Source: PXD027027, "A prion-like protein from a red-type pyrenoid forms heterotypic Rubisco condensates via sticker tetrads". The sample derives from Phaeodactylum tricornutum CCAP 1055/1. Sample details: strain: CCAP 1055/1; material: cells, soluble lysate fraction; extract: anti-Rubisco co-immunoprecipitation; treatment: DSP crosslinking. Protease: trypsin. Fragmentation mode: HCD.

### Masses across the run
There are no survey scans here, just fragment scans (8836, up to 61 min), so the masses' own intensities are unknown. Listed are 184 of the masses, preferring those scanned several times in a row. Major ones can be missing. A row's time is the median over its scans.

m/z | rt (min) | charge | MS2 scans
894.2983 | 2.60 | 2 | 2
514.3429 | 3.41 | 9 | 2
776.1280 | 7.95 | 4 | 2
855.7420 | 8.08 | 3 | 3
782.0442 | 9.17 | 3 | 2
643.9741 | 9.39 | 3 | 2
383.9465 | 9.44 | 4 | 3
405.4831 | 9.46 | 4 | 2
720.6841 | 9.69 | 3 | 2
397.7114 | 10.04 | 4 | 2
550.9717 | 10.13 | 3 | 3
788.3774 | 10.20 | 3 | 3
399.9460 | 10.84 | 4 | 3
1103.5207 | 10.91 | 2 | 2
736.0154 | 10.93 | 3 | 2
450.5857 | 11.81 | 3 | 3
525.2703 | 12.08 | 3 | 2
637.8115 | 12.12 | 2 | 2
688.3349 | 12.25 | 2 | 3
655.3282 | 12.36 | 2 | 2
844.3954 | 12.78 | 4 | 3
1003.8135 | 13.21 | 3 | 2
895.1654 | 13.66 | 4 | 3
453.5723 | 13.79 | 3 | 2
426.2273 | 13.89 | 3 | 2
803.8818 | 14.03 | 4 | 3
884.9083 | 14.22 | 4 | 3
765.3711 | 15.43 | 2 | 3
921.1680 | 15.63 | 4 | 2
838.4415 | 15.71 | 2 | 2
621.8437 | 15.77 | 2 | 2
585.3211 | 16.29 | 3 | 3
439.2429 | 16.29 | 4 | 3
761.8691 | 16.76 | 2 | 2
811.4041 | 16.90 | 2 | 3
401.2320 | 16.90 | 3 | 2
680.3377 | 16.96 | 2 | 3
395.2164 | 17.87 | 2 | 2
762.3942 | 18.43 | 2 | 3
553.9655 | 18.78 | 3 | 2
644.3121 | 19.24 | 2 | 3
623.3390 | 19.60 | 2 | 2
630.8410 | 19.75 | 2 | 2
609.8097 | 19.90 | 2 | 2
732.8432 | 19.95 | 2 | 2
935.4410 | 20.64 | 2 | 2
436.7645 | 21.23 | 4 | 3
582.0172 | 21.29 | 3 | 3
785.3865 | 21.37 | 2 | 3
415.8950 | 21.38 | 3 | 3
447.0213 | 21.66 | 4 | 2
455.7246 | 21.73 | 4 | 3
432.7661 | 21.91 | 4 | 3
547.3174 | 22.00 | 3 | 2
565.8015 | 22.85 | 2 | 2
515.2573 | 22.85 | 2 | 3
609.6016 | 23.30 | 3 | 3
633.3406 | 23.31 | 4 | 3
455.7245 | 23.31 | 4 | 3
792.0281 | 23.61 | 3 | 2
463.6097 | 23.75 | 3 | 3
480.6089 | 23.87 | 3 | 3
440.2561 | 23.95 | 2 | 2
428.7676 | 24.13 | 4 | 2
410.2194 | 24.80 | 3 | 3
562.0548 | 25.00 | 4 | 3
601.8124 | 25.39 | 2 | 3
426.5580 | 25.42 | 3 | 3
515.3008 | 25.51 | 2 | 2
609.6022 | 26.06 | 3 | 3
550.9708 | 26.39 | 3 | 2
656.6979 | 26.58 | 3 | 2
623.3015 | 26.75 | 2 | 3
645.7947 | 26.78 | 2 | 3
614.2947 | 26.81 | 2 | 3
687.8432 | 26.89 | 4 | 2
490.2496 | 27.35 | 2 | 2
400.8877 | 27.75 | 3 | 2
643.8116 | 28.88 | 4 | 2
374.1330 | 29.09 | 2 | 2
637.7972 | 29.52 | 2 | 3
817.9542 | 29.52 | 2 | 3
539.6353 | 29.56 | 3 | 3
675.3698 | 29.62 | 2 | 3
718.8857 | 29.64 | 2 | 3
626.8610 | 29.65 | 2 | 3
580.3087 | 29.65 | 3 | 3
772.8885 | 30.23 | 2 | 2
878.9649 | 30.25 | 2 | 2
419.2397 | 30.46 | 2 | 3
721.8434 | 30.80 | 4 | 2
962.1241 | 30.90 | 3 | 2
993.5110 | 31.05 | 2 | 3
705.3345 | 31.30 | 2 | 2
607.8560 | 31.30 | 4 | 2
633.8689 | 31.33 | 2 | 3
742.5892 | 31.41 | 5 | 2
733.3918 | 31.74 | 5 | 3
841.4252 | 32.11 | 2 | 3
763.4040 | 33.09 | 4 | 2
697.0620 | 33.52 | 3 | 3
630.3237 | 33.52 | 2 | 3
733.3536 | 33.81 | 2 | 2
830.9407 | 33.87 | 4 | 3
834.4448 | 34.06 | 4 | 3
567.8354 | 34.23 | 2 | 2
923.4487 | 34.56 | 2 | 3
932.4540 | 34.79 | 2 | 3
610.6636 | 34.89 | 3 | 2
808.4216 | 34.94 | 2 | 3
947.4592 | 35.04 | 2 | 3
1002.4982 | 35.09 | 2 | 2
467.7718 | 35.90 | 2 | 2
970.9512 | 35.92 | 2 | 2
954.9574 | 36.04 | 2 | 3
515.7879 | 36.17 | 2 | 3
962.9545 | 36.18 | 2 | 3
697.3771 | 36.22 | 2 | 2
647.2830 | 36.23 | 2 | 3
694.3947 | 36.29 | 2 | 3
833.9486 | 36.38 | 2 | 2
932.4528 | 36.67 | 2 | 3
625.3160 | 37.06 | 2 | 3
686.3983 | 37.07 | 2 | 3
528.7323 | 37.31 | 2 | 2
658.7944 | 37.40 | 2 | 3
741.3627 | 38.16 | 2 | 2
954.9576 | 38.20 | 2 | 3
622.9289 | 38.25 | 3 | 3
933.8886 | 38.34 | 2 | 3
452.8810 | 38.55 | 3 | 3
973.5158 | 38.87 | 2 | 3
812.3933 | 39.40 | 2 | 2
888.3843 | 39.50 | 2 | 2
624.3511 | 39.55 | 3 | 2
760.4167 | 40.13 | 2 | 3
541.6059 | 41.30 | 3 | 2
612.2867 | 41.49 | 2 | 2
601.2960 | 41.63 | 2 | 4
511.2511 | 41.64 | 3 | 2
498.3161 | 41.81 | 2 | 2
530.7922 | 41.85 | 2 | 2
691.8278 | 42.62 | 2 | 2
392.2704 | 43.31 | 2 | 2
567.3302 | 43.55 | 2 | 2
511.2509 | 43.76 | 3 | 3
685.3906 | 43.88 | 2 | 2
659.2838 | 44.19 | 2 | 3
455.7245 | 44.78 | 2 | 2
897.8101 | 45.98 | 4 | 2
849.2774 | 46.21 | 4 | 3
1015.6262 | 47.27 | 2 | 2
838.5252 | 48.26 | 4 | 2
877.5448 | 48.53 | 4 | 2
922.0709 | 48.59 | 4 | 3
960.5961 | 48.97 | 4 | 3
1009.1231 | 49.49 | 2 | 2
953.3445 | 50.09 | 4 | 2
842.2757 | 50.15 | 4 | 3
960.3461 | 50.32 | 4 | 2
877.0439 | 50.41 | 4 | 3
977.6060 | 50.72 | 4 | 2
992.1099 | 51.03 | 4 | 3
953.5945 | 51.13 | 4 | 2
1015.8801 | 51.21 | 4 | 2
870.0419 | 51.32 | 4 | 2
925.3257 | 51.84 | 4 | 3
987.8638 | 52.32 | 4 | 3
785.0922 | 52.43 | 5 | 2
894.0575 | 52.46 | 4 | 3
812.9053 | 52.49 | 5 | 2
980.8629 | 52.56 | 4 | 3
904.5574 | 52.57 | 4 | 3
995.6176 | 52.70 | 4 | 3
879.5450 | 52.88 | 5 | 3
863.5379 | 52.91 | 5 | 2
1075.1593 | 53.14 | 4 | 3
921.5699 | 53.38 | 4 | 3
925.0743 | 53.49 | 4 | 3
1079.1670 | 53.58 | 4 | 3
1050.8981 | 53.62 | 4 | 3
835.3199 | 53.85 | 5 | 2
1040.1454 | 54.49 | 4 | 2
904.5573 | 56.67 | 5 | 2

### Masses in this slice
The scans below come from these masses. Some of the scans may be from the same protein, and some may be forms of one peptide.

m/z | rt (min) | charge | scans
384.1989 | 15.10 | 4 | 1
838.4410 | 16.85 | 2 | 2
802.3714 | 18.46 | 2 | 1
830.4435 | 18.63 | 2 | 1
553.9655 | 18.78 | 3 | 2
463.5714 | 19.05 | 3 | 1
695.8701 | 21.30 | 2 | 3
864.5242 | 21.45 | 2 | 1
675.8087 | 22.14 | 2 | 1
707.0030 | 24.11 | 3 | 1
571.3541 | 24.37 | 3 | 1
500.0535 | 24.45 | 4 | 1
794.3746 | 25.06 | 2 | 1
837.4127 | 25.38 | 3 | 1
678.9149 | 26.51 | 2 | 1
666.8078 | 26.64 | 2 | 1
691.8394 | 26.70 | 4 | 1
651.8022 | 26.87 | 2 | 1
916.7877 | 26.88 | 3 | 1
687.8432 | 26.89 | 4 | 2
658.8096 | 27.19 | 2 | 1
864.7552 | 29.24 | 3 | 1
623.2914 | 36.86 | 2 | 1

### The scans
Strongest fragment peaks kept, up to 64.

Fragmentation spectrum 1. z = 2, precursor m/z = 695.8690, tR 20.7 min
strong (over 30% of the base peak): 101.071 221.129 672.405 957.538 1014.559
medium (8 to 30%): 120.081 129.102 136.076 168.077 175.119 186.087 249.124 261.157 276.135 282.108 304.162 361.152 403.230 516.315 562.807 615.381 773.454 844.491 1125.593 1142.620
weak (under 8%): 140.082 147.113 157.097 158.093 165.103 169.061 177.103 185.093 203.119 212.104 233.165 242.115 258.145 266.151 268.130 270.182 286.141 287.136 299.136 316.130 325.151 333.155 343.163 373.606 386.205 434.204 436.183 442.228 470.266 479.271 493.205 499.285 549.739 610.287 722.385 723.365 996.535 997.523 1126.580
Candidate: TFQGP(ox)ATGVIVER 0.90
Protein: Ribulose bisphosphate carboxylase large chain (rbcL, Q9TK52)
Ions assigned:
175.119,y1+
304.162,y2+
403.230,y3+
516.315,y4+
615.381,y5+
672.405,y6+
773.454,y7+
844.491,y8+
957.538,y9+
479.271,y9++
1014.559,y10+
1142.620,y11+
249.124,b2+
434.204,b4+
158.093,y1-NH3+
287.136,y2-NH3+
386.205,y3-NH3+
499.285,y4-NH3+
470.266,y9-H2O++
1125.593,y11-NH3+
562.807,y11-H2O++
221.129,a2+
129.102,internal-GV-CO
157.097,internal-GV
185.093,internal-P(ox)A
186.087,internal-QG
242.115,internal-GP(ox)A
258.145,internal-TGV
268.130,internal-P(ox)AT-H2O
270.182,internal-GVI
276.135,internal-FQ
286.141,internal-P(ox)AT
299.136,internal-QGP(ox)
333.155,internal-FQG
343.163,internal-GP(ox)AT
442.228,internal-P(ox)ATGV
101.071,immonium Q
120.081,immonium F

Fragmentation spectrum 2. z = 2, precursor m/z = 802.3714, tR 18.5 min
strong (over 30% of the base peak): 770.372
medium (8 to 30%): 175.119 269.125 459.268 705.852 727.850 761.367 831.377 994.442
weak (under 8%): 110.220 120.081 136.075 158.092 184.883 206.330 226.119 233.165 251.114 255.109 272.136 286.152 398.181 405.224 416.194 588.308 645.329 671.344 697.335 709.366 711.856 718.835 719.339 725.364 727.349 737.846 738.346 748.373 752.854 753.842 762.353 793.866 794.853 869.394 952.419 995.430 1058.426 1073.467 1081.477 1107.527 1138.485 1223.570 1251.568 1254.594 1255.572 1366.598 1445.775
Candidate: ERFLYC(cam)M(ox)EGINR 0.99
Protein: Ribulose bisphosphate carboxylase large chain (rbcL, Q9TK52)
Ions assigned:
175.119,y1+
459.268,y4+
588.308,y5+
1058.426,y8+
737.846,y11++
286.152,b2+
709.366,b5+
869.394,b6+
158.092,y1-NH3+
272.136,y2-NH3+
671.344,y6-CH4SO+
831.377,y7-CH4SO+
994.442,y8-CH4SO+
1107.527,y9-CH4SO+
1254.594,y10-CH4SO+
705.852,y11-CH4SO++
269.125,b2-NH3+
416.194,b3-NH3+
1081.477,b8-CH4SO+
405.224,a3+
770.372,prec-CH4SO++
793.866,prec-NH3++
120.081,immonium F
136.075,immonium Y
738.346,y11++ M+1

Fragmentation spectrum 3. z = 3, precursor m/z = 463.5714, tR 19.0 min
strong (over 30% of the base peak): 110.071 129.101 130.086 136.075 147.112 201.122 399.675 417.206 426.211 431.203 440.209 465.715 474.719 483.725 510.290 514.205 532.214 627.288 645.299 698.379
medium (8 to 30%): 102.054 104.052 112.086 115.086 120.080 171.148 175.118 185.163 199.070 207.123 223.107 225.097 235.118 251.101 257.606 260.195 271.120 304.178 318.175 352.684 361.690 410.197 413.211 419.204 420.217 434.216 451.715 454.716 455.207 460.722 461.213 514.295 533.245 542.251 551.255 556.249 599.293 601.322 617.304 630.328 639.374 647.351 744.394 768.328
Candidate: EDMRIPHSYLK 0.98
Protein: Ribulose bisphosphate carboxylase large chain (rbcL, Q9TK52)
Ions assigned:
147.112,y1+
260.195,y2+
510.290,y4+
647.351,y5+
744.394,y6+
630.328,y10++
532.214,b4+
645.299,b5+
440.209,b7++
483.725,b8++
129.101,y1-H2O+
130.086,y1-NH3+
514.205,b4-H2O+
257.606,b4-H2O++
627.288,b5-H2O+
431.203,b7-H2O++
474.719,b8-H2O++
556.249,b9-H2O++
102.054,a1+
617.304,a5+
207.123,internal-PH-CO
223.107,internal-SY-CO
225.097,internal-HS
235.118,internal-PH
251.101,internal-SY
104.052,immonium M
110.071,immonium H
112.086,immonium R-NH3
136.075,immonium Y

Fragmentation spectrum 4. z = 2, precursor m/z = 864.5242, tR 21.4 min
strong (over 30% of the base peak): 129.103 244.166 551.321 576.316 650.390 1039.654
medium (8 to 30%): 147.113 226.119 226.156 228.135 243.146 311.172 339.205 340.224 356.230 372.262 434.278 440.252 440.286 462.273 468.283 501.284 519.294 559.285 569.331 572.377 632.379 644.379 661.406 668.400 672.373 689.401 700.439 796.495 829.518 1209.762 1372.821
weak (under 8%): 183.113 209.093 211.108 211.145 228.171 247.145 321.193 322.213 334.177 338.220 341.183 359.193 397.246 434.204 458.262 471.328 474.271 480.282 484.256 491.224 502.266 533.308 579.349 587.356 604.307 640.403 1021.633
Candidate: LNKYGIP(ox)LLGATVKPK 0.50
Protein: Ribulose bisphosphate carboxylase large chain (rbcL, Q9TK52), if the peptide is right
Ions assigned:
147.113,y1+
244.166,y2+
372.262,y3+
471.328,y4+
572.377,y5+
700.439,y7+
1039.654,y10+
1209.762,y12+
1372.821,y13+
228.135,b2+
356.230,b3+
519.294,b4+
576.316,b5+
689.401,b6+
129.103,y1-H2O+
226.156,y2-H2O+
796.495,y8-NH3+
211.108,b2-NH3+
338.220,b3-H2O+
339.205,b3-NH3+
501.284,b4-H2O+
502.266,b4-NH3+
559.285,b5-NH3+
672.373,b6-NH3+
661.406,a6+
228.171,internal-VK
243.146,internal-NK
334.177,internal-YGI
340.224,internal-IP(ox)L
397.246,internal-GIP(ox)L
462.273,internal-KYGI
468.283,internal-P(ox)LLGA
569.331,internal-P(ox)LLGAT

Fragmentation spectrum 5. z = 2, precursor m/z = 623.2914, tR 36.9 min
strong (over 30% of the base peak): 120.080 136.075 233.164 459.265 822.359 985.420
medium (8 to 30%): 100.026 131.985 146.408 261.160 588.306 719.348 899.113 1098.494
Candidate: FLYCMEGINR 0.99
Protein: Ribulose bisphosphate carboxylase large chain (rbcL, Q9TK52)
Ions assigned:
459.265,y4+
588.306,y5+
719.348,y6+
822.359,y7+
985.420,y8+
1098.494,y9+
261.160,b2+
233.164,a2+
120.080,immonium F
136.075,immonium Y

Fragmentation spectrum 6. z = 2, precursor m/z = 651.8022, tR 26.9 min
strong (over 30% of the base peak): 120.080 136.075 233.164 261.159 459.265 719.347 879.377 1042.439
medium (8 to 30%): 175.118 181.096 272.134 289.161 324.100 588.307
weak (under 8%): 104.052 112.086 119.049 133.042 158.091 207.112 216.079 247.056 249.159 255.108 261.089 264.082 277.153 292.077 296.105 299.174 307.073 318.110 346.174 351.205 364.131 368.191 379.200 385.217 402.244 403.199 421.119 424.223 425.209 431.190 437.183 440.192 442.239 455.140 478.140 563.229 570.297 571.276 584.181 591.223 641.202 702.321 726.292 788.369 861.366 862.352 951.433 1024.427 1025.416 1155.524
Relative to scan 5, this peptide measures about 57.02 Da heavier. Recurring here: scan 5's b2+, y4+, y5+ and y6+. Moved by the same mass: scan 5's y7+ to 879.377, y8+ to 1042.439, y9+ to 1155.524.
Candidate: FLYC(cam)MEGINR 0.99
Protein: Ribulose bisphosphate carboxylase large chain (rbcL, Q9TK52)
Ions assigned:
175.118,y1+
289.161,y2+
402.244,y3+
459.265,y4+
588.307,y5+
719.347,y6+
879.377,y7+
440.192,y7++
1042.439,y8+
1155.524,y9+
261.159,b2+
424.223,b3+
158.091,y1-NH3+
272.134,y2-NH3+
385.217,y3-NH3+
442.239,y4-NH3+
570.297,y5-H2O+
571.276,y5-NH3+
702.321,y6-NH3+
861.366,y7-H2O+
862.352,y7-NH3+
431.190,y7-H2O++
1024.427,y8-H2O+
1025.416,y8-NH3+
233.164,a2+
249.159,internal-LY-CO
261.089,internal-ME
264.082,internal-C(cam)M-CO
277.153,internal-LY
292.077,internal-C(cam)M
296.105,internal-YC(cam)-CO
318.110,internal-MEG
324.100,internal-YC(cam)
421.119,internal-C(cam)ME
437.183,internal-LYC(cam)
455.140,internal-YC(cam)M
478.140,internal-C(cam)MEG
584.181,internal-YC(cam)ME
104.052,immonium M
112.086,immonium R-NH3
120.080,immonium F
133.042,immonium C(cam)
136.075,immonium Y

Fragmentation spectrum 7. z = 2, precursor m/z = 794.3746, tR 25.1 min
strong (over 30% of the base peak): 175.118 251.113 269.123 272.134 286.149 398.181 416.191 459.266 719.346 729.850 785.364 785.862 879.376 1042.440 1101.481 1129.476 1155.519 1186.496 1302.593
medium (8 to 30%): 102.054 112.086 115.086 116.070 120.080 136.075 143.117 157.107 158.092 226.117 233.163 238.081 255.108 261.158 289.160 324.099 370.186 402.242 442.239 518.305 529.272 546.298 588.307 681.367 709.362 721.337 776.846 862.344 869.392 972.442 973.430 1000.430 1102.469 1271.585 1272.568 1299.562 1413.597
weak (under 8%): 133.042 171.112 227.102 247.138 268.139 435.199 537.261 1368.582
Compared with scan 2, the neutral mass is about 15.99 Da lighter. Shared peaks include that scan's b2+, b5+, b6+, y1+, y4+ and y5+. Shifted by that mass, divided by the ion's charge: scan 2's y8+ to 1042.440, y11++ to 729.850.
Candidate: ERFLYC(cam)MEGINR 0.99
Protein: Ribulose bisphosphate carboxylase large chain (rbcL, Q9TK52)
Ions assigned:
175.118,y1+
289.160,y2+
402.242,y3+
459.266,y4+
588.307,y5+
719.346,y6+
879.376,y7+
1042.440,y8+
1155.519,y9+
1302.593,y10+
729.850,y11++
286.149,b2+
546.298,b4+
709.362,b5+
869.392,b6+
435.199,b6++
1000.430,b7+
1129.476,b8+
1186.496,b9+
157.107,y1-H2O+
158.092,y1-NH3+
272.134,y2-NH3+
442.239,y4-NH3+
862.344,y7-NH3+
721.337,y11-NH3++
268.139,b2-H2O+
269.123,b2-NH3+
416.191,b3-NH3+
529.272,b4-NH3+
102.054,a1+
518.305,a4+
681.367,a5+
972.442,a7+
1101.481,a8+
785.364,prec-H2O++
785.862,prec-NH3++
143.117,internal-GI-CO
171.112,internal-GI
233.163,internal-FL-CO
261.158,internal-FL
324.099,internal-YC(cam)
112.086,immonium R-NH3
120.080,immonium F
133.042,immonium C(cam)
136.075,immonium Y

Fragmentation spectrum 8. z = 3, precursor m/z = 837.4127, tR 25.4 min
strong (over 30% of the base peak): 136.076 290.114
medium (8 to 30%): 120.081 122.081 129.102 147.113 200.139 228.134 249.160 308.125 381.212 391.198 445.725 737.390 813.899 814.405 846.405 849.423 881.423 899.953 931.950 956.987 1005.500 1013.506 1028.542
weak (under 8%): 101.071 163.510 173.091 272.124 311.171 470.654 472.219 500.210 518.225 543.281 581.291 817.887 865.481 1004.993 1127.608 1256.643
Candidate: GSYLNITAGTM(ox)EEVYKRAEYAK 0.99
Protein: Ribulose bisphosphate carboxylase large chain (rbcL, Q9TK52)
Ions assigned:
147.113,y1+
381.212,y3+
581.291,y5+
737.390,y6+
865.481,y7+
1028.542,y8+
1127.608,y9+
1256.643,y10+
881.423,y15++
931.950,y16++
308.125,b3+
129.102,y1-H2O+
200.139,y2-H2O+
849.423,y15-CH4SO++
899.953,y16-CH4SO++
290.114,b3-H2O+
518.225,b5-NH3+
173.091,internal-TA
228.134,internal-LN
391.198,internal-YLN
136.076,immonium Y

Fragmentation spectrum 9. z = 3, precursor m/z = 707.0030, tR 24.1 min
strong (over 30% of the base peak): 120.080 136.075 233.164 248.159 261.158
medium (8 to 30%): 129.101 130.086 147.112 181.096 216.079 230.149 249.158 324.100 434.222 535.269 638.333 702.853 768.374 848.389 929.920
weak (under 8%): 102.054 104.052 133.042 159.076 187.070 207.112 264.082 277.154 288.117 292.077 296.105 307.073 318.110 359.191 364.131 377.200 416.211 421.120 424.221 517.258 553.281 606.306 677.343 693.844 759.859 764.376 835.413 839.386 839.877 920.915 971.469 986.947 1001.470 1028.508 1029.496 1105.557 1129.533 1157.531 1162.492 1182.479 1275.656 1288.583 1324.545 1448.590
Compared with scan 6, the neutral mass is about 816.40 Da heavier. Recurring here: that scan's b2+ and b3+. Moved by the same mass, divided by the ion's charge: that scan's y2+ to 1105.557 (y11+ here), y4+ to 1275.656 (y13+ here), y7++ to 848.389 (y16++ here).
Candidate: FLYC(cam)MEGINRASAATGETK 0.99
Protein: Ribulose bisphosphate carboxylase large chain (rbcL, Q9TK52)
Ions assigned:
147.112,y1+
248.159,y2+
377.200,y3+
434.222,y4+
535.269,y5+
606.306,y6+
677.343,y7+
764.376,y8+
835.413,y9+
1105.557,y11+
553.281,y11++
1275.656,y13+
638.333,y13++
702.853,y14++
768.374,y15++
848.389,y16++
929.920,y17++
261.158,b2+
424.221,b3+
986.947,b18++
129.101,y1-H2O+
130.086,y1-NH3+
230.149,y2-H2O+
359.191,y3-H2O+
416.211,y4-H2O+
517.258,y5-H2O+
693.844,y14-H2O++
759.859,y15-NH3++
839.386,y16-H2O++
839.877,y16-NH3++
920.915,y17-H2O++
233.164,a2+
159.076,internal-AS
187.070,internal-EG
249.158,internal-LY-CO
264.082,internal-C(cam)M-CO
277.154,internal-LY
288.117,internal-TGE
292.077,internal-C(cam)M
296.105,internal-YC(cam)-CO
318.110,internal-MEG
324.100,internal-YC(cam)
421.120,internal-C(cam)ME
102.054,immonium E
104.052,immonium M
120.080,immonium F
133.042,immonium C(cam)
136.075,immonium Y

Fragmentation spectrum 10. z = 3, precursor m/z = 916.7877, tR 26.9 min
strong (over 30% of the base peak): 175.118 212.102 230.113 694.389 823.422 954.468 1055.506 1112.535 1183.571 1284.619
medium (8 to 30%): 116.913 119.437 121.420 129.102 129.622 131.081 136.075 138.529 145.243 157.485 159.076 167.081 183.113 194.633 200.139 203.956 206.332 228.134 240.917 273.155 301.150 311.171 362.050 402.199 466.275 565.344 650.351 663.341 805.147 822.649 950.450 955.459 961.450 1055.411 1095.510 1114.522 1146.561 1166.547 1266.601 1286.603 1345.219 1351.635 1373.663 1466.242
Candidate: ASAATGETKGSYLNITAGTMEEVYKR 0.99
Protein: Ribulose bisphosphate carboxylase large chain (rbcL, Q9TK52)
Ions assigned:
175.118,y1+
466.275,y3+
565.344,y4+
694.389,y5+
823.422,y6+
954.468,y7+
1055.506,y8+
1112.535,y9+
1183.571,y10+
1284.619,y11+
159.076,b2+
230.113,b3+
301.150,b4+
402.199,b5+
961.450,b11+
1351.635,b14+
1095.510,y9-NH3+
1166.547,y10-NH3+
1266.601,y11-H2O+
212.102,b3-H2O+
131.081,a2+
273.155,a4+
200.139,internal-LN-CO
228.134,internal-LN
136.075,immonium Y

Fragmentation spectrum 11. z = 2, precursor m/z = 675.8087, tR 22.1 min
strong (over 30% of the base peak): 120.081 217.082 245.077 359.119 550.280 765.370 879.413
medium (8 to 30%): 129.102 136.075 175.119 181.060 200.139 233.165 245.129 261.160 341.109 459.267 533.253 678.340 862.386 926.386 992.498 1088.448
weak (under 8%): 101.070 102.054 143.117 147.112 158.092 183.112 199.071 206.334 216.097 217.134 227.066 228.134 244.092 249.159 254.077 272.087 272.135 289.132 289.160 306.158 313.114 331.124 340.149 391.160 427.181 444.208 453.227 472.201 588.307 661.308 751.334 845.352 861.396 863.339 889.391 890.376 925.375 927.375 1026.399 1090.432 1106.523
Candidate: DENINSQPFMR 0.99
Protein: Ribulose bisphosphate carboxylase large chain (rbcL, Q9TK52)
Ions assigned:
175.119,y1+
306.158,y2+
453.227,y3+
550.280,y4+
678.340,y5+
765.370,y6+
879.413,y7+
992.498,y8+
245.077,b2+
359.119,b3+
472.201,b4+
158.092,y1-NH3+
289.132,y2-NH3+
533.253,y4-NH3+
661.308,y5-NH3+
861.396,y7-H2O+
862.386,y7-NH3+
227.066,b2-H2O+
341.109,b3-H2O+
217.082,a2+
331.124,a3+
444.208,a4+
200.139,internal-NI-CO
216.097,internal-SQ
217.134,internal-PF-CO
228.134,internal-NI
244.092,internal-EN
245.129,internal-PF
101.070,immonium Q
102.054,immonium E
120.081,immonium F

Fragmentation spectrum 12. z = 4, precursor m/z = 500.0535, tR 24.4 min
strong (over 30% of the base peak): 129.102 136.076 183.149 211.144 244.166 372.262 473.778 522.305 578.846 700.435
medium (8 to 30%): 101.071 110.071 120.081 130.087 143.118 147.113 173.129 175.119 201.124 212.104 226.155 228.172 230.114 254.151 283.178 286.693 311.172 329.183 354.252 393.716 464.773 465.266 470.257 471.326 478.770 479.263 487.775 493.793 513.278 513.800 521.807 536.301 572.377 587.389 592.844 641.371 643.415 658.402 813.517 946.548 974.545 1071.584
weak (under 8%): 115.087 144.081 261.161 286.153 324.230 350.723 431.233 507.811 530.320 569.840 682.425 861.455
Candidate: ERLNKYGIPLLGATVKPK 0.99
Protein: Ribulose bisphosphate carboxylase large chain (rbcL, Q9TK52)
Ions assigned:
147.113,y1+
244.166,y2+
372.262,y3+
471.326,y4+
572.377,y5+
286.693,y5++
643.415,y6+
700.435,y7+
350.723,y7++
813.517,y8+
286.153,b2+
513.278,b4+
641.371,b5+
861.455,b7+
431.233,b7++
974.545,b8+
487.775,b8++
1071.584,b9+
536.301,b9++
592.844,b10++
129.102,y1-H2O+
130.087,y1-NH3+
226.155,y2-H2O+
354.252,y3-H2O+
682.425,y7-H2O+
393.716,b6-H2O++
478.770,b8-H2O++
479.263,b8-NH3++
946.548,a8+
212.104,internal-GAT-H2O
230.114,internal-GAT
324.230,internal-IPL
329.183,internal-GATV
136.076,immonium Y

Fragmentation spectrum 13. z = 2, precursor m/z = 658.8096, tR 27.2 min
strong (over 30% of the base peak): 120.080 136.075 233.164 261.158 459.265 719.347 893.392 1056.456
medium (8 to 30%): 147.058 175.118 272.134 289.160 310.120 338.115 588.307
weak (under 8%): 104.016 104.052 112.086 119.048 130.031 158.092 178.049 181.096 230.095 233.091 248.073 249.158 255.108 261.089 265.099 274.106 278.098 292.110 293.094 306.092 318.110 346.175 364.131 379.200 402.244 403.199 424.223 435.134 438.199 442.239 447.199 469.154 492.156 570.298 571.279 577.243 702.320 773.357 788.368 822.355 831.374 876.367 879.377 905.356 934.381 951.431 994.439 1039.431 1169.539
Relative to scan 6, this peptide measures about 14.01 Da heavier. Shared peaks include scan 6's b2+, b3+, y1+, y2+, y3+, y4+, y5+ and y6+. Moved by the same mass, divided by the ion's charge: that scan's y7+ to 893.392, y7++ to 447.199, y8+ to 1056.456, y9+ to 1169.539.
Candidate: FLYC(pam)MEGINR 0.90
Protein: Ribulose bisphosphate carboxylase large chain (rbcL, Q9TK52)
Ions assigned:
175.118,y1+
289.160,y2+
402.244,y3+
459.265,y4+
588.307,y5+
719.347,y6+
893.392,y7+
447.199,y7++
1056.456,y8+
1169.539,y9+
261.158,b2+
424.223,b3+
158.092,y1-NH3+
272.134,y2-NH3+
442.239,y4-NH3+
570.298,y5-H2O+
571.279,y5-NH3+
702.320,y6-NH3+
876.367,y7-NH3+
438.199,y7-H2O++
1039.431,y8-NH3+
233.164,a2+
261.089,internal-ME
278.098,internal-C(pam)M-CO
306.092,internal-C(pam)M
310.120,internal-YC(pam)-CO
318.110,internal-MEG
338.115,internal-YC(pam)
435.134,internal-C(pam)ME
469.154,internal-YC(pam)M
492.156,internal-C(pam)MEG
104.052,immonium M
112.086,immonium R-NH3
120.080,immonium F
136.075,immonium Y

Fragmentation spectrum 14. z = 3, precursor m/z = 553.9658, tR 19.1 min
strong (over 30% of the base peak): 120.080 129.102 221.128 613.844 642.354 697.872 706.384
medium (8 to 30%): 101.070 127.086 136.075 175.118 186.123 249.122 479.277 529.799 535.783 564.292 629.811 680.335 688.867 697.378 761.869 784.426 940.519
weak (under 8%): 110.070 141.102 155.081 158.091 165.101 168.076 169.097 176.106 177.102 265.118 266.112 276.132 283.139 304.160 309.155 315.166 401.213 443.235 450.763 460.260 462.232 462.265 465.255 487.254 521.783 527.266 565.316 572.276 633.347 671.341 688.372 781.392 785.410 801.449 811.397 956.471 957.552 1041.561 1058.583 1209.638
Compared with scan 1, this peptide measures about 269.15 Da heavier. The peaks in common include scan 1's b2+, y1+ and y2+. Moved by the same mass, divided by the ion's charge: scan 1's y9++ to 613.844 (y11++ here).
Candidate: TFQGPATGVIVERER 0.99
Protein: Ribulose bisphosphate carboxylase large chain (rbcL, Q9TK52)
Ions assigned:
175.118,y1+
304.160,y2+
460.260,y3+
688.372,y5+
801.449,y6+
450.763,y7++
957.552,y8+
479.277,y8++
1058.583,y9+
529.799,y9++
565.316,y10++
613.844,y11++
642.354,y12++
706.384,y13++
249.122,b2+
158.091,y1-NH3+
443.235,y3-NH3+
572.276,y4-NH3+
671.341,y5-NH3+
784.426,y6-NH3+
940.519,y8-NH3+
1041.561,y9-NH3+
633.347,y12-H2O++
697.378,y13-H2O++
697.872,y13-NH3++
221.128,a2+
127.086,internal-GP-CO
141.102,internal-PA-CO
155.081,internal-GP
169.097,internal-PA
276.132,internal-FQ
283.139,internal-QGP
101.070,immonium Q
120.080,immonium F

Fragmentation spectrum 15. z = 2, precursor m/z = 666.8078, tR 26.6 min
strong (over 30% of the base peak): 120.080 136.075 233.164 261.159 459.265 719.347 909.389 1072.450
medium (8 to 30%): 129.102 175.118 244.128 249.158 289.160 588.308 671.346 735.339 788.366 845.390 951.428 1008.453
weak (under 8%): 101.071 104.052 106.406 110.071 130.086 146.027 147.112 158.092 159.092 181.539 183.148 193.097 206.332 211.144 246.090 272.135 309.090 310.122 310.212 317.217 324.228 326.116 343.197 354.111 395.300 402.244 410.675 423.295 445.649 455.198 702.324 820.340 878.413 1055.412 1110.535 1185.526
Against scan 13, the neutral mass is about 16.00 Da heavier. Shared peaks include that scan's b2+, y1+, y2+, y3+, y4+ and y5+. Moved by the same mass, divided by the ion's charge: that scan's y6+ to 735.339, y7+ to 909.389, y7++ to 455.198, y8+ to 1072.450, y9+ to 1185.526.
Candidate: FLYC(pam)M(ox)EGINR 0.90
Protein: Ribulose bisphosphate carboxylase large chain (rbcL, Q9TK52)
Ions assigned:
175.118,y1+
289.160,y2+
402.244,y3+
459.265,y4+
588.308,y5+
735.339,y6+
909.389,y7+
455.198,y7++
1072.450,y8+
1185.526,y9+
261.159,b2+
158.092,y1-NH3+
272.135,y2-NH3+
671.346,y6-CH4SO+
845.390,y7-CH4SO+
1008.453,y8-CH4SO+
233.164,a2+
104.052,immonium M
120.080,immonium F
136.075,immonium Y

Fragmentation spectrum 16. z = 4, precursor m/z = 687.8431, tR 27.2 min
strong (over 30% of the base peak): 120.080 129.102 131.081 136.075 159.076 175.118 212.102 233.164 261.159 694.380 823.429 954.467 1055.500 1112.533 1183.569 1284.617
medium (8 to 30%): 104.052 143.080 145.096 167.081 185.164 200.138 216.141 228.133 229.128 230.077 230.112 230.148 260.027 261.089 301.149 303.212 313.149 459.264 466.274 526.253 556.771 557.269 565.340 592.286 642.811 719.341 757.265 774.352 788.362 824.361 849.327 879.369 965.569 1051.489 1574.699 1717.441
The same neutral mass as scan 10, at another charge and at about the same time. Shared peaks include that scan's y4+, y5+, y6+, y7+, y8+, y9+, y10+ and y11+.
Candidate: ASAATGETKGSYLNITAGTMEEVYKR 0.99
Protein: Ribulose bisphosphate carboxylase large chain (rbcL, Q9TK52)
Ions assigned:
175.118,y1+
303.212,y2+
466.274,y3+
565.340,y4+
694.380,y5+
823.429,y6+
954.467,y7+
1055.500,y8+
1112.533,y9+
556.771,y9++
1183.569,y10+
592.286,y10++
1284.617,y11+
642.811,y11++
159.076,b2+
230.112,b3+
301.149,b4+
212.102,b3-H2O+
131.081,a2+
143.080,internal-AA
200.138,internal-LN-CO
228.133,internal-LN
230.148,internal-TK
261.089,internal-ME
104.052,immonium M
136.075,immonium Y
557.269,y9++ M+1

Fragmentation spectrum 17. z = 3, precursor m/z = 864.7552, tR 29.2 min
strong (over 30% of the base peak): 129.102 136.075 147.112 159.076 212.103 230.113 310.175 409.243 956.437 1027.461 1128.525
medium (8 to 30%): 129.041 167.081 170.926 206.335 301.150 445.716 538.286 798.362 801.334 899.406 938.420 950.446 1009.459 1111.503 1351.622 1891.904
Relative to scan 10, the neutral mass is about 156.10 Da lighter. Recurring here: scan 10's b2+, b3+ and b4+. Shifted by that mass: that scan's y3+ to 310.175 (y2+ here), y4+ to 409.243 (y3+ here), y5+ to 538.286 (y4+ here), y7+ to 798.362 (y6+ here), y9+ to 956.437 (y8+ here).
Candidate: ASAATGETKGSYLNITAGTMEEVYK 0.99
Protein: Ribulose bisphosphate carboxylase large chain (rbcL, Q9TK52)
Ions assigned:
147.112,y1+
310.175,y2+
409.243,y3+
538.286,y4+
798.362,y6+
956.437,y8+
1128.525,y10+
159.076,b2+
230.113,b3+
301.150,b4+
129.102,y1-H2O+
938.420,y8-H2O+
1009.459,y9-H2O+
1111.503,y10-NH3+
212.103,b3-H2O+
136.075,immonium Y

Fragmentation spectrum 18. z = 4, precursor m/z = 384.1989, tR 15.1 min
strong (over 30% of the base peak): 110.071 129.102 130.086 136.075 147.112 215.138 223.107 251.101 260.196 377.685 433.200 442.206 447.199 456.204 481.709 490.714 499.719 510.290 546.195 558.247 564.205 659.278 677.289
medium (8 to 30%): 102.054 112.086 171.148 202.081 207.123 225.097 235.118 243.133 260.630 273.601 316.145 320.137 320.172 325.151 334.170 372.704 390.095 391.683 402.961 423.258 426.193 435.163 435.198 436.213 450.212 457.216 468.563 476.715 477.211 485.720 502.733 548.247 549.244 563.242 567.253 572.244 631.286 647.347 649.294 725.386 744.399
Compared with scan 3, the neutral mass is about 145.07 Da heavier. The peaks in common include scan 3's y1+, y2+, y4+, y5+ and y6+. Moved by the same mass: that scan's b4+ to 677.289 (b5+ here).
Candidate: LEDM(diox)RIPHSYLK 0.85
Protein: Ribulose bisphosphate carboxylase large chain (rbcL, Q9TK52)
Ions assigned:
147.112,y1+
260.196,y2+
423.258,y3+
510.290,y4+
647.347,y5+
744.399,y6+
372.704,y6++
243.133,b2+
677.289,b5+
129.102,y1-H2O+
130.086,y1-NH3+
659.278,b5-H2O+
215.138,a2+
649.294,a5+
435.163,internal-DM(diox)R
548.247,internal-DM(diox)RI
564.205,internal-EDM(diox)R
102.054,immonium E
110.071,immonium H
112.086,immonium R-NH3
136.075,immonium Y

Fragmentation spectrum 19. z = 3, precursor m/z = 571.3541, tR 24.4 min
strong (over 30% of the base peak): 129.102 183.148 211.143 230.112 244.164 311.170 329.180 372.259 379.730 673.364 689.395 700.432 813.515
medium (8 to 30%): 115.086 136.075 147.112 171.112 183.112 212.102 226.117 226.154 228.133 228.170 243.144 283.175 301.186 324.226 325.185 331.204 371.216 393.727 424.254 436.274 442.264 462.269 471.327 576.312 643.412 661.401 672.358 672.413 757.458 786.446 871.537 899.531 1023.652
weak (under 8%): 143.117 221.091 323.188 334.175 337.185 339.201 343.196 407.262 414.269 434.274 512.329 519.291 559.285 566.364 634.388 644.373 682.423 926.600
Compared with scan 12, the neutral mass is about 285.14 Da lighter. The peaks in common include scan 12's y1+, y2+, y3+, y4+, y6+, y7+ and y8+. Shifted by that mass, divided by the ion's charge: that scan's b4+ to 228.133 (b2+ here), b7+ to 576.312 (b5+ here), b8+ to 689.395 (b6+ here), b9+ to 786.446 (b7+ here), b9++ to 393.727 (b7++ here).
Candidate: LNKYGIPLLGATVKPK 0.99
Protein: Ribulose bisphosphate carboxylase large chain (rbcL, Q9TK52)
Ions assigned:
147.112,y1+
244.164,y2+
372.259,y3+
471.327,y4+
643.412,y6+
700.432,y7+
813.515,y8+
407.262,y8++
926.600,y9+
1023.652,y10+
512.329,y10++
228.133,b2+
519.291,b4+
576.312,b5+
689.395,b6+
786.446,b7+
393.727,b7++
899.531,b8+
129.102,y1-H2O+
226.154,y2-H2O+
682.423,y7-H2O+
339.201,b3-NH3+
559.285,b5-NH3+
661.401,a6+
871.537,a8+
212.102,internal-GAT-H2O
230.112,internal-GAT
324.226,internal-IPL
329.180,internal-GATV
334.175,internal-YGI
343.196,internal-LGAT
462.269,internal-KYGI
136.075,immonium Y

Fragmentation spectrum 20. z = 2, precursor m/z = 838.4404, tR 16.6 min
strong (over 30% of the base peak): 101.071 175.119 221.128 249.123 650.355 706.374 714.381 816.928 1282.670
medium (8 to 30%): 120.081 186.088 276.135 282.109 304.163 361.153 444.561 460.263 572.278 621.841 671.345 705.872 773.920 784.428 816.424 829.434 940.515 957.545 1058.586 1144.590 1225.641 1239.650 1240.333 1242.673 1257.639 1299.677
Against scan 14, the neutral mass is about 15.99 Da heavier. The peaks in common include scan 14's b2+, y1+, y2+, y3+, y8+ and y9+. Shifted by that mass, divided by the ion's charge: scan 14's y11++ to 621.841, y12++ to 650.355, y13++ to 714.381.
Candidate: TFQGP(ox)ATGVIVERER 0.75
Protein: Ribulose bisphosphate carboxylase large chain (rbcL, Q9TK52), if the peptide is right
Ions assigned:
175.119,y1+
304.163,y2+
460.263,y3+
957.545,y8+
1058.586,y9+
1242.673,y11+
621.841,y11++
1299.677,y12+
650.355,y12++
714.381,y13++
249.123,b2+
572.278,y4-NH3+
671.345,y5-NH3+
784.428,y6-NH3+
940.515,y8-NH3+
1225.641,y11-NH3+
1282.670,y12-NH3+
705.872,y13-NH3++
221.128,a2+
829.434,prec-H2O++
186.088,internal-QG
276.135,internal-FQ
101.071,immonium Q
120.081,immonium F
706.374,y13-NH3++ M+1

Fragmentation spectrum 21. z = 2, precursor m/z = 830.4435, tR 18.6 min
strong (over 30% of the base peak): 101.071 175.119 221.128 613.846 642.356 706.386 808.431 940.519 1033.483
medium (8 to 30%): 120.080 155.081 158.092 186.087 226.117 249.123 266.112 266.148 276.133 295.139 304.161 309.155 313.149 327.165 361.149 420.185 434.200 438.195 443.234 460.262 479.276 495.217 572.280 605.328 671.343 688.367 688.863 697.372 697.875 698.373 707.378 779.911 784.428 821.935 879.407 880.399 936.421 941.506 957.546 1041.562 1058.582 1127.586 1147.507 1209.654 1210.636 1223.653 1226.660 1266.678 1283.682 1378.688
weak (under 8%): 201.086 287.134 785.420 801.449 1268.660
The same neutral mass as scan 14, at another charge and at about the same time. Shared peaks include scan 14's y5+, y6+, y8+, y8++, y9+, y11++, y12++ and y13++.
Candidate: TFQGPATGVIVERER 0.99
Protein: Ribulose bisphosphate carboxylase large chain (rbcL, Q9TK52)
Ions assigned:
175.119,y1+
304.161,y2+
460.262,y3+
688.367,y5+
801.449,y6+
957.546,y8+
479.276,y8++
1058.582,y9+
613.846,y11++
642.356,y12++
706.386,y13++
779.911,y14++
249.123,b2+
434.200,b4+
158.092,y1-NH3+
287.134,y2-NH3+
443.234,y3-NH3+
572.280,y4-NH3+
671.343,y5-NH3+
784.428,y6-NH3+
940.519,y8-NH3+
1041.562,y9-NH3+
1209.654,y11-NH3+
605.328,y11-NH3++
1266.678,y12-NH3+
697.372,y13-H2O++
697.875,y13-NH3++
221.128,a2+
821.935,prec-NH3++
155.081,internal-GP
186.087,internal-QG
226.117,internal-GPA
276.133,internal-FQ
327.165,internal-GPAT
101.071,immonium Q
120.080,immonium F
698.373,y13-NH3++ M+1

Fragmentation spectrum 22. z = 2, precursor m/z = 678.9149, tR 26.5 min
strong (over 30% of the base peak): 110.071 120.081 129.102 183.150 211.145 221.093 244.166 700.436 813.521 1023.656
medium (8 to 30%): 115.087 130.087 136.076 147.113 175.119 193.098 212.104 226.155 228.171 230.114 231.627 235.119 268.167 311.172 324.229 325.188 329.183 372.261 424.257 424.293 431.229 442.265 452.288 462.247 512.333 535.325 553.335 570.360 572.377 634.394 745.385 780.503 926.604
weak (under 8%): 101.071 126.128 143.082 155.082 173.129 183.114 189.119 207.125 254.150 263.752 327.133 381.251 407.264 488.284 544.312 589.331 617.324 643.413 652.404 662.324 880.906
Against scan 19, this peptide measures about 355.23 Da lighter. Shared peaks include scan 19's y3+, y6+, y7+, y8+, y8++, y9+, y10+ and y10++. Moved by the same mass: that scan's b5+ to 221.093 (b2+ here), b7+ to 431.229 (b4+ here), b8+ to 544.312 (b5+ here).
Candidate: YGIPLLGATVKPK 0.99
Protein: Ribulose bisphosphate carboxylase large chain (rbcL, Q9TK52)
Ions assigned:
147.113,y1+
244.166,y2+
372.261,y3+
572.377,y5+
643.413,y6+
700.436,y7+
813.521,y8+
407.264,y8++
926.604,y9+
1023.656,y10+
512.333,y10++
221.093,b2+
431.229,b4+
544.312,b5+
129.102,y1-H2O+
130.087,y1-NH3+
226.155,y2-H2O+
193.098,a2+
212.104,internal-GAT-H2O
230.114,internal-GAT
268.167,internal-GIP
324.229,internal-IPL
329.183,internal-GATV
381.251,internal-GIPL
452.288,internal-PLLGA
553.335,internal-PLLGAT
136.076,immonium Y

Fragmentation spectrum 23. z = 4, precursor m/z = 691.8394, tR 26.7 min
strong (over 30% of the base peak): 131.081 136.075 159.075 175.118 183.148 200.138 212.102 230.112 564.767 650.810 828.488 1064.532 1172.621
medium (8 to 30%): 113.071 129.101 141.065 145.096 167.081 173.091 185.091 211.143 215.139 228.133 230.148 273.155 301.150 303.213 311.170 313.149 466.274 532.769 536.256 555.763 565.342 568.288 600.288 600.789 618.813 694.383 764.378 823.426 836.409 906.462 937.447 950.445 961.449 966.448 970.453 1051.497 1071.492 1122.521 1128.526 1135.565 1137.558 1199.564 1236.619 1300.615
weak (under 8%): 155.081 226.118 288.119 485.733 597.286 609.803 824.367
Relative to scan 16, the neutral mass is about 15.99 Da heavier. Shared peaks include that scan's b3+, b4+, y1+, y2+, y3+, y4+, y5+ and y6+. Shifted by that mass, divided by the ion's charge: that scan's y7+ to 970.453, y9+ to 1128.526, y9++ to 564.767, y10+ to 1199.564, y10++ to 600.288.
Candidate: ASAATGETKGSYLNITAGTM(ox)EEVYKR 0.99
Protein: Ribulose bisphosphate carboxylase large chain (rbcL, Q9TK52)
Ions assigned:
175.118,y1+
303.213,y2+
466.274,y3+
565.342,y4+
694.383,y5+
823.426,y6+
970.453,y7+
485.733,y7++
536.256,y8++
1128.526,y9+
564.767,y9++
1199.564,y10+
600.288,y10++
1300.615,y11+
650.810,y11++
764.378,y13++
159.075,b2+
230.112,b3+
301.150,b4+
961.449,b11+
906.462,y7-CH4SO+
1064.532,y9-CH4SO+
532.769,y9-CH4SO++
555.763,y9-H2O++
1135.565,y10-CH4SO+
568.288,y10-CH4SO++
1236.619,y11-CH4SO+
618.813,y11-CH4SO++
937.447,y16-NH3++
141.065,b2-H2O+
212.102,b3-H2O+
131.081,a2+
273.155,a4+
145.096,internal-AT-CO
155.081,internal-AT-H2O
173.091,internal-AT
200.138,internal-LN-CO
215.139,internal-IT
228.133,internal-LN
230.148,internal-TK
288.119,internal-TGE
136.075,immonium Y
600.789,y10++ M+1

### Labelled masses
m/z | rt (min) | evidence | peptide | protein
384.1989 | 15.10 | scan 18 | LEDM(diox)RIPHSYLK | rbcL
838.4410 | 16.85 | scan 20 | TFQGP(ox)ATGVIVERER (uncertain) | rbcL, if the peptide is right
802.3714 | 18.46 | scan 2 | ERFLYC(cam)M(ox)EGINR | rbcL
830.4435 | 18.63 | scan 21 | TFQGPATGVIVERER | rbcL
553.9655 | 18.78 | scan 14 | TFQGPATGVIVERER | rbcL
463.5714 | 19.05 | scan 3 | EDMRIPHSYLK | rbcL
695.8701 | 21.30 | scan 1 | TFQGP(ox)ATGVIVER | rbcL
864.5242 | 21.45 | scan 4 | LNKYGIP(ox)LLGATVKPK (uncertain) | rbcL, if the peptide is right
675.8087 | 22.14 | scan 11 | DENINSQPFMR | rbcL
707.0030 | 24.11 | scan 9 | FLYC(cam)MEGINRASAATGETK | rbcL
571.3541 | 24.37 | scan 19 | LNKYGIPLLGATVKPK | rbcL
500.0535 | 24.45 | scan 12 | ERLNKYGIPLLGATVKPK | rbcL
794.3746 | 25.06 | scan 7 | ERFLYC(cam)MEGINR | rbcL
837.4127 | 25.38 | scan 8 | GSYLNITAGTM(ox)EEVYKRAEYAK | rbcL
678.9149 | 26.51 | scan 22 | YGIPLLGATVKPK | rbcL
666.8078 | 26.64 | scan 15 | FLYC(pam)M(ox)EGINR | rbcL
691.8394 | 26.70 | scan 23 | ASAATGETKGSYLNITAGTM(ox)EEVYKR | rbcL
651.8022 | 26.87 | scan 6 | FLYC(cam)MEGINR | rbcL
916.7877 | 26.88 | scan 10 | ASAATGETKGSYLNITAGTMEEVYKR | rbcL
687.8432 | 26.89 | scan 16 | ASAATGETKGSYLNITAGTMEEVYKR | rbcL
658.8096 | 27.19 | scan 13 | FLYC(pam)MEGINR | rbcL
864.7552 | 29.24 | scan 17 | ASAATGETKGSYLNITAGTMEEVYK | rbcL
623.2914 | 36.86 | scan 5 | FLYCMEGINR | rbcL

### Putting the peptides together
- Scans 1, 2, 3, 5, 6, 7, 8, 9, 10, 11, 12, 13, 14, 15, 16, 17, 18, 19, 21, 22 and 23: 14 peptides of Ribulose bisphosphate carboxylase large chain (rbcL, Q9TK52). These scans cover residues 139-181, 207-217 and 220-262 of its 490 residues. Scans 4 and 20 may belong here too.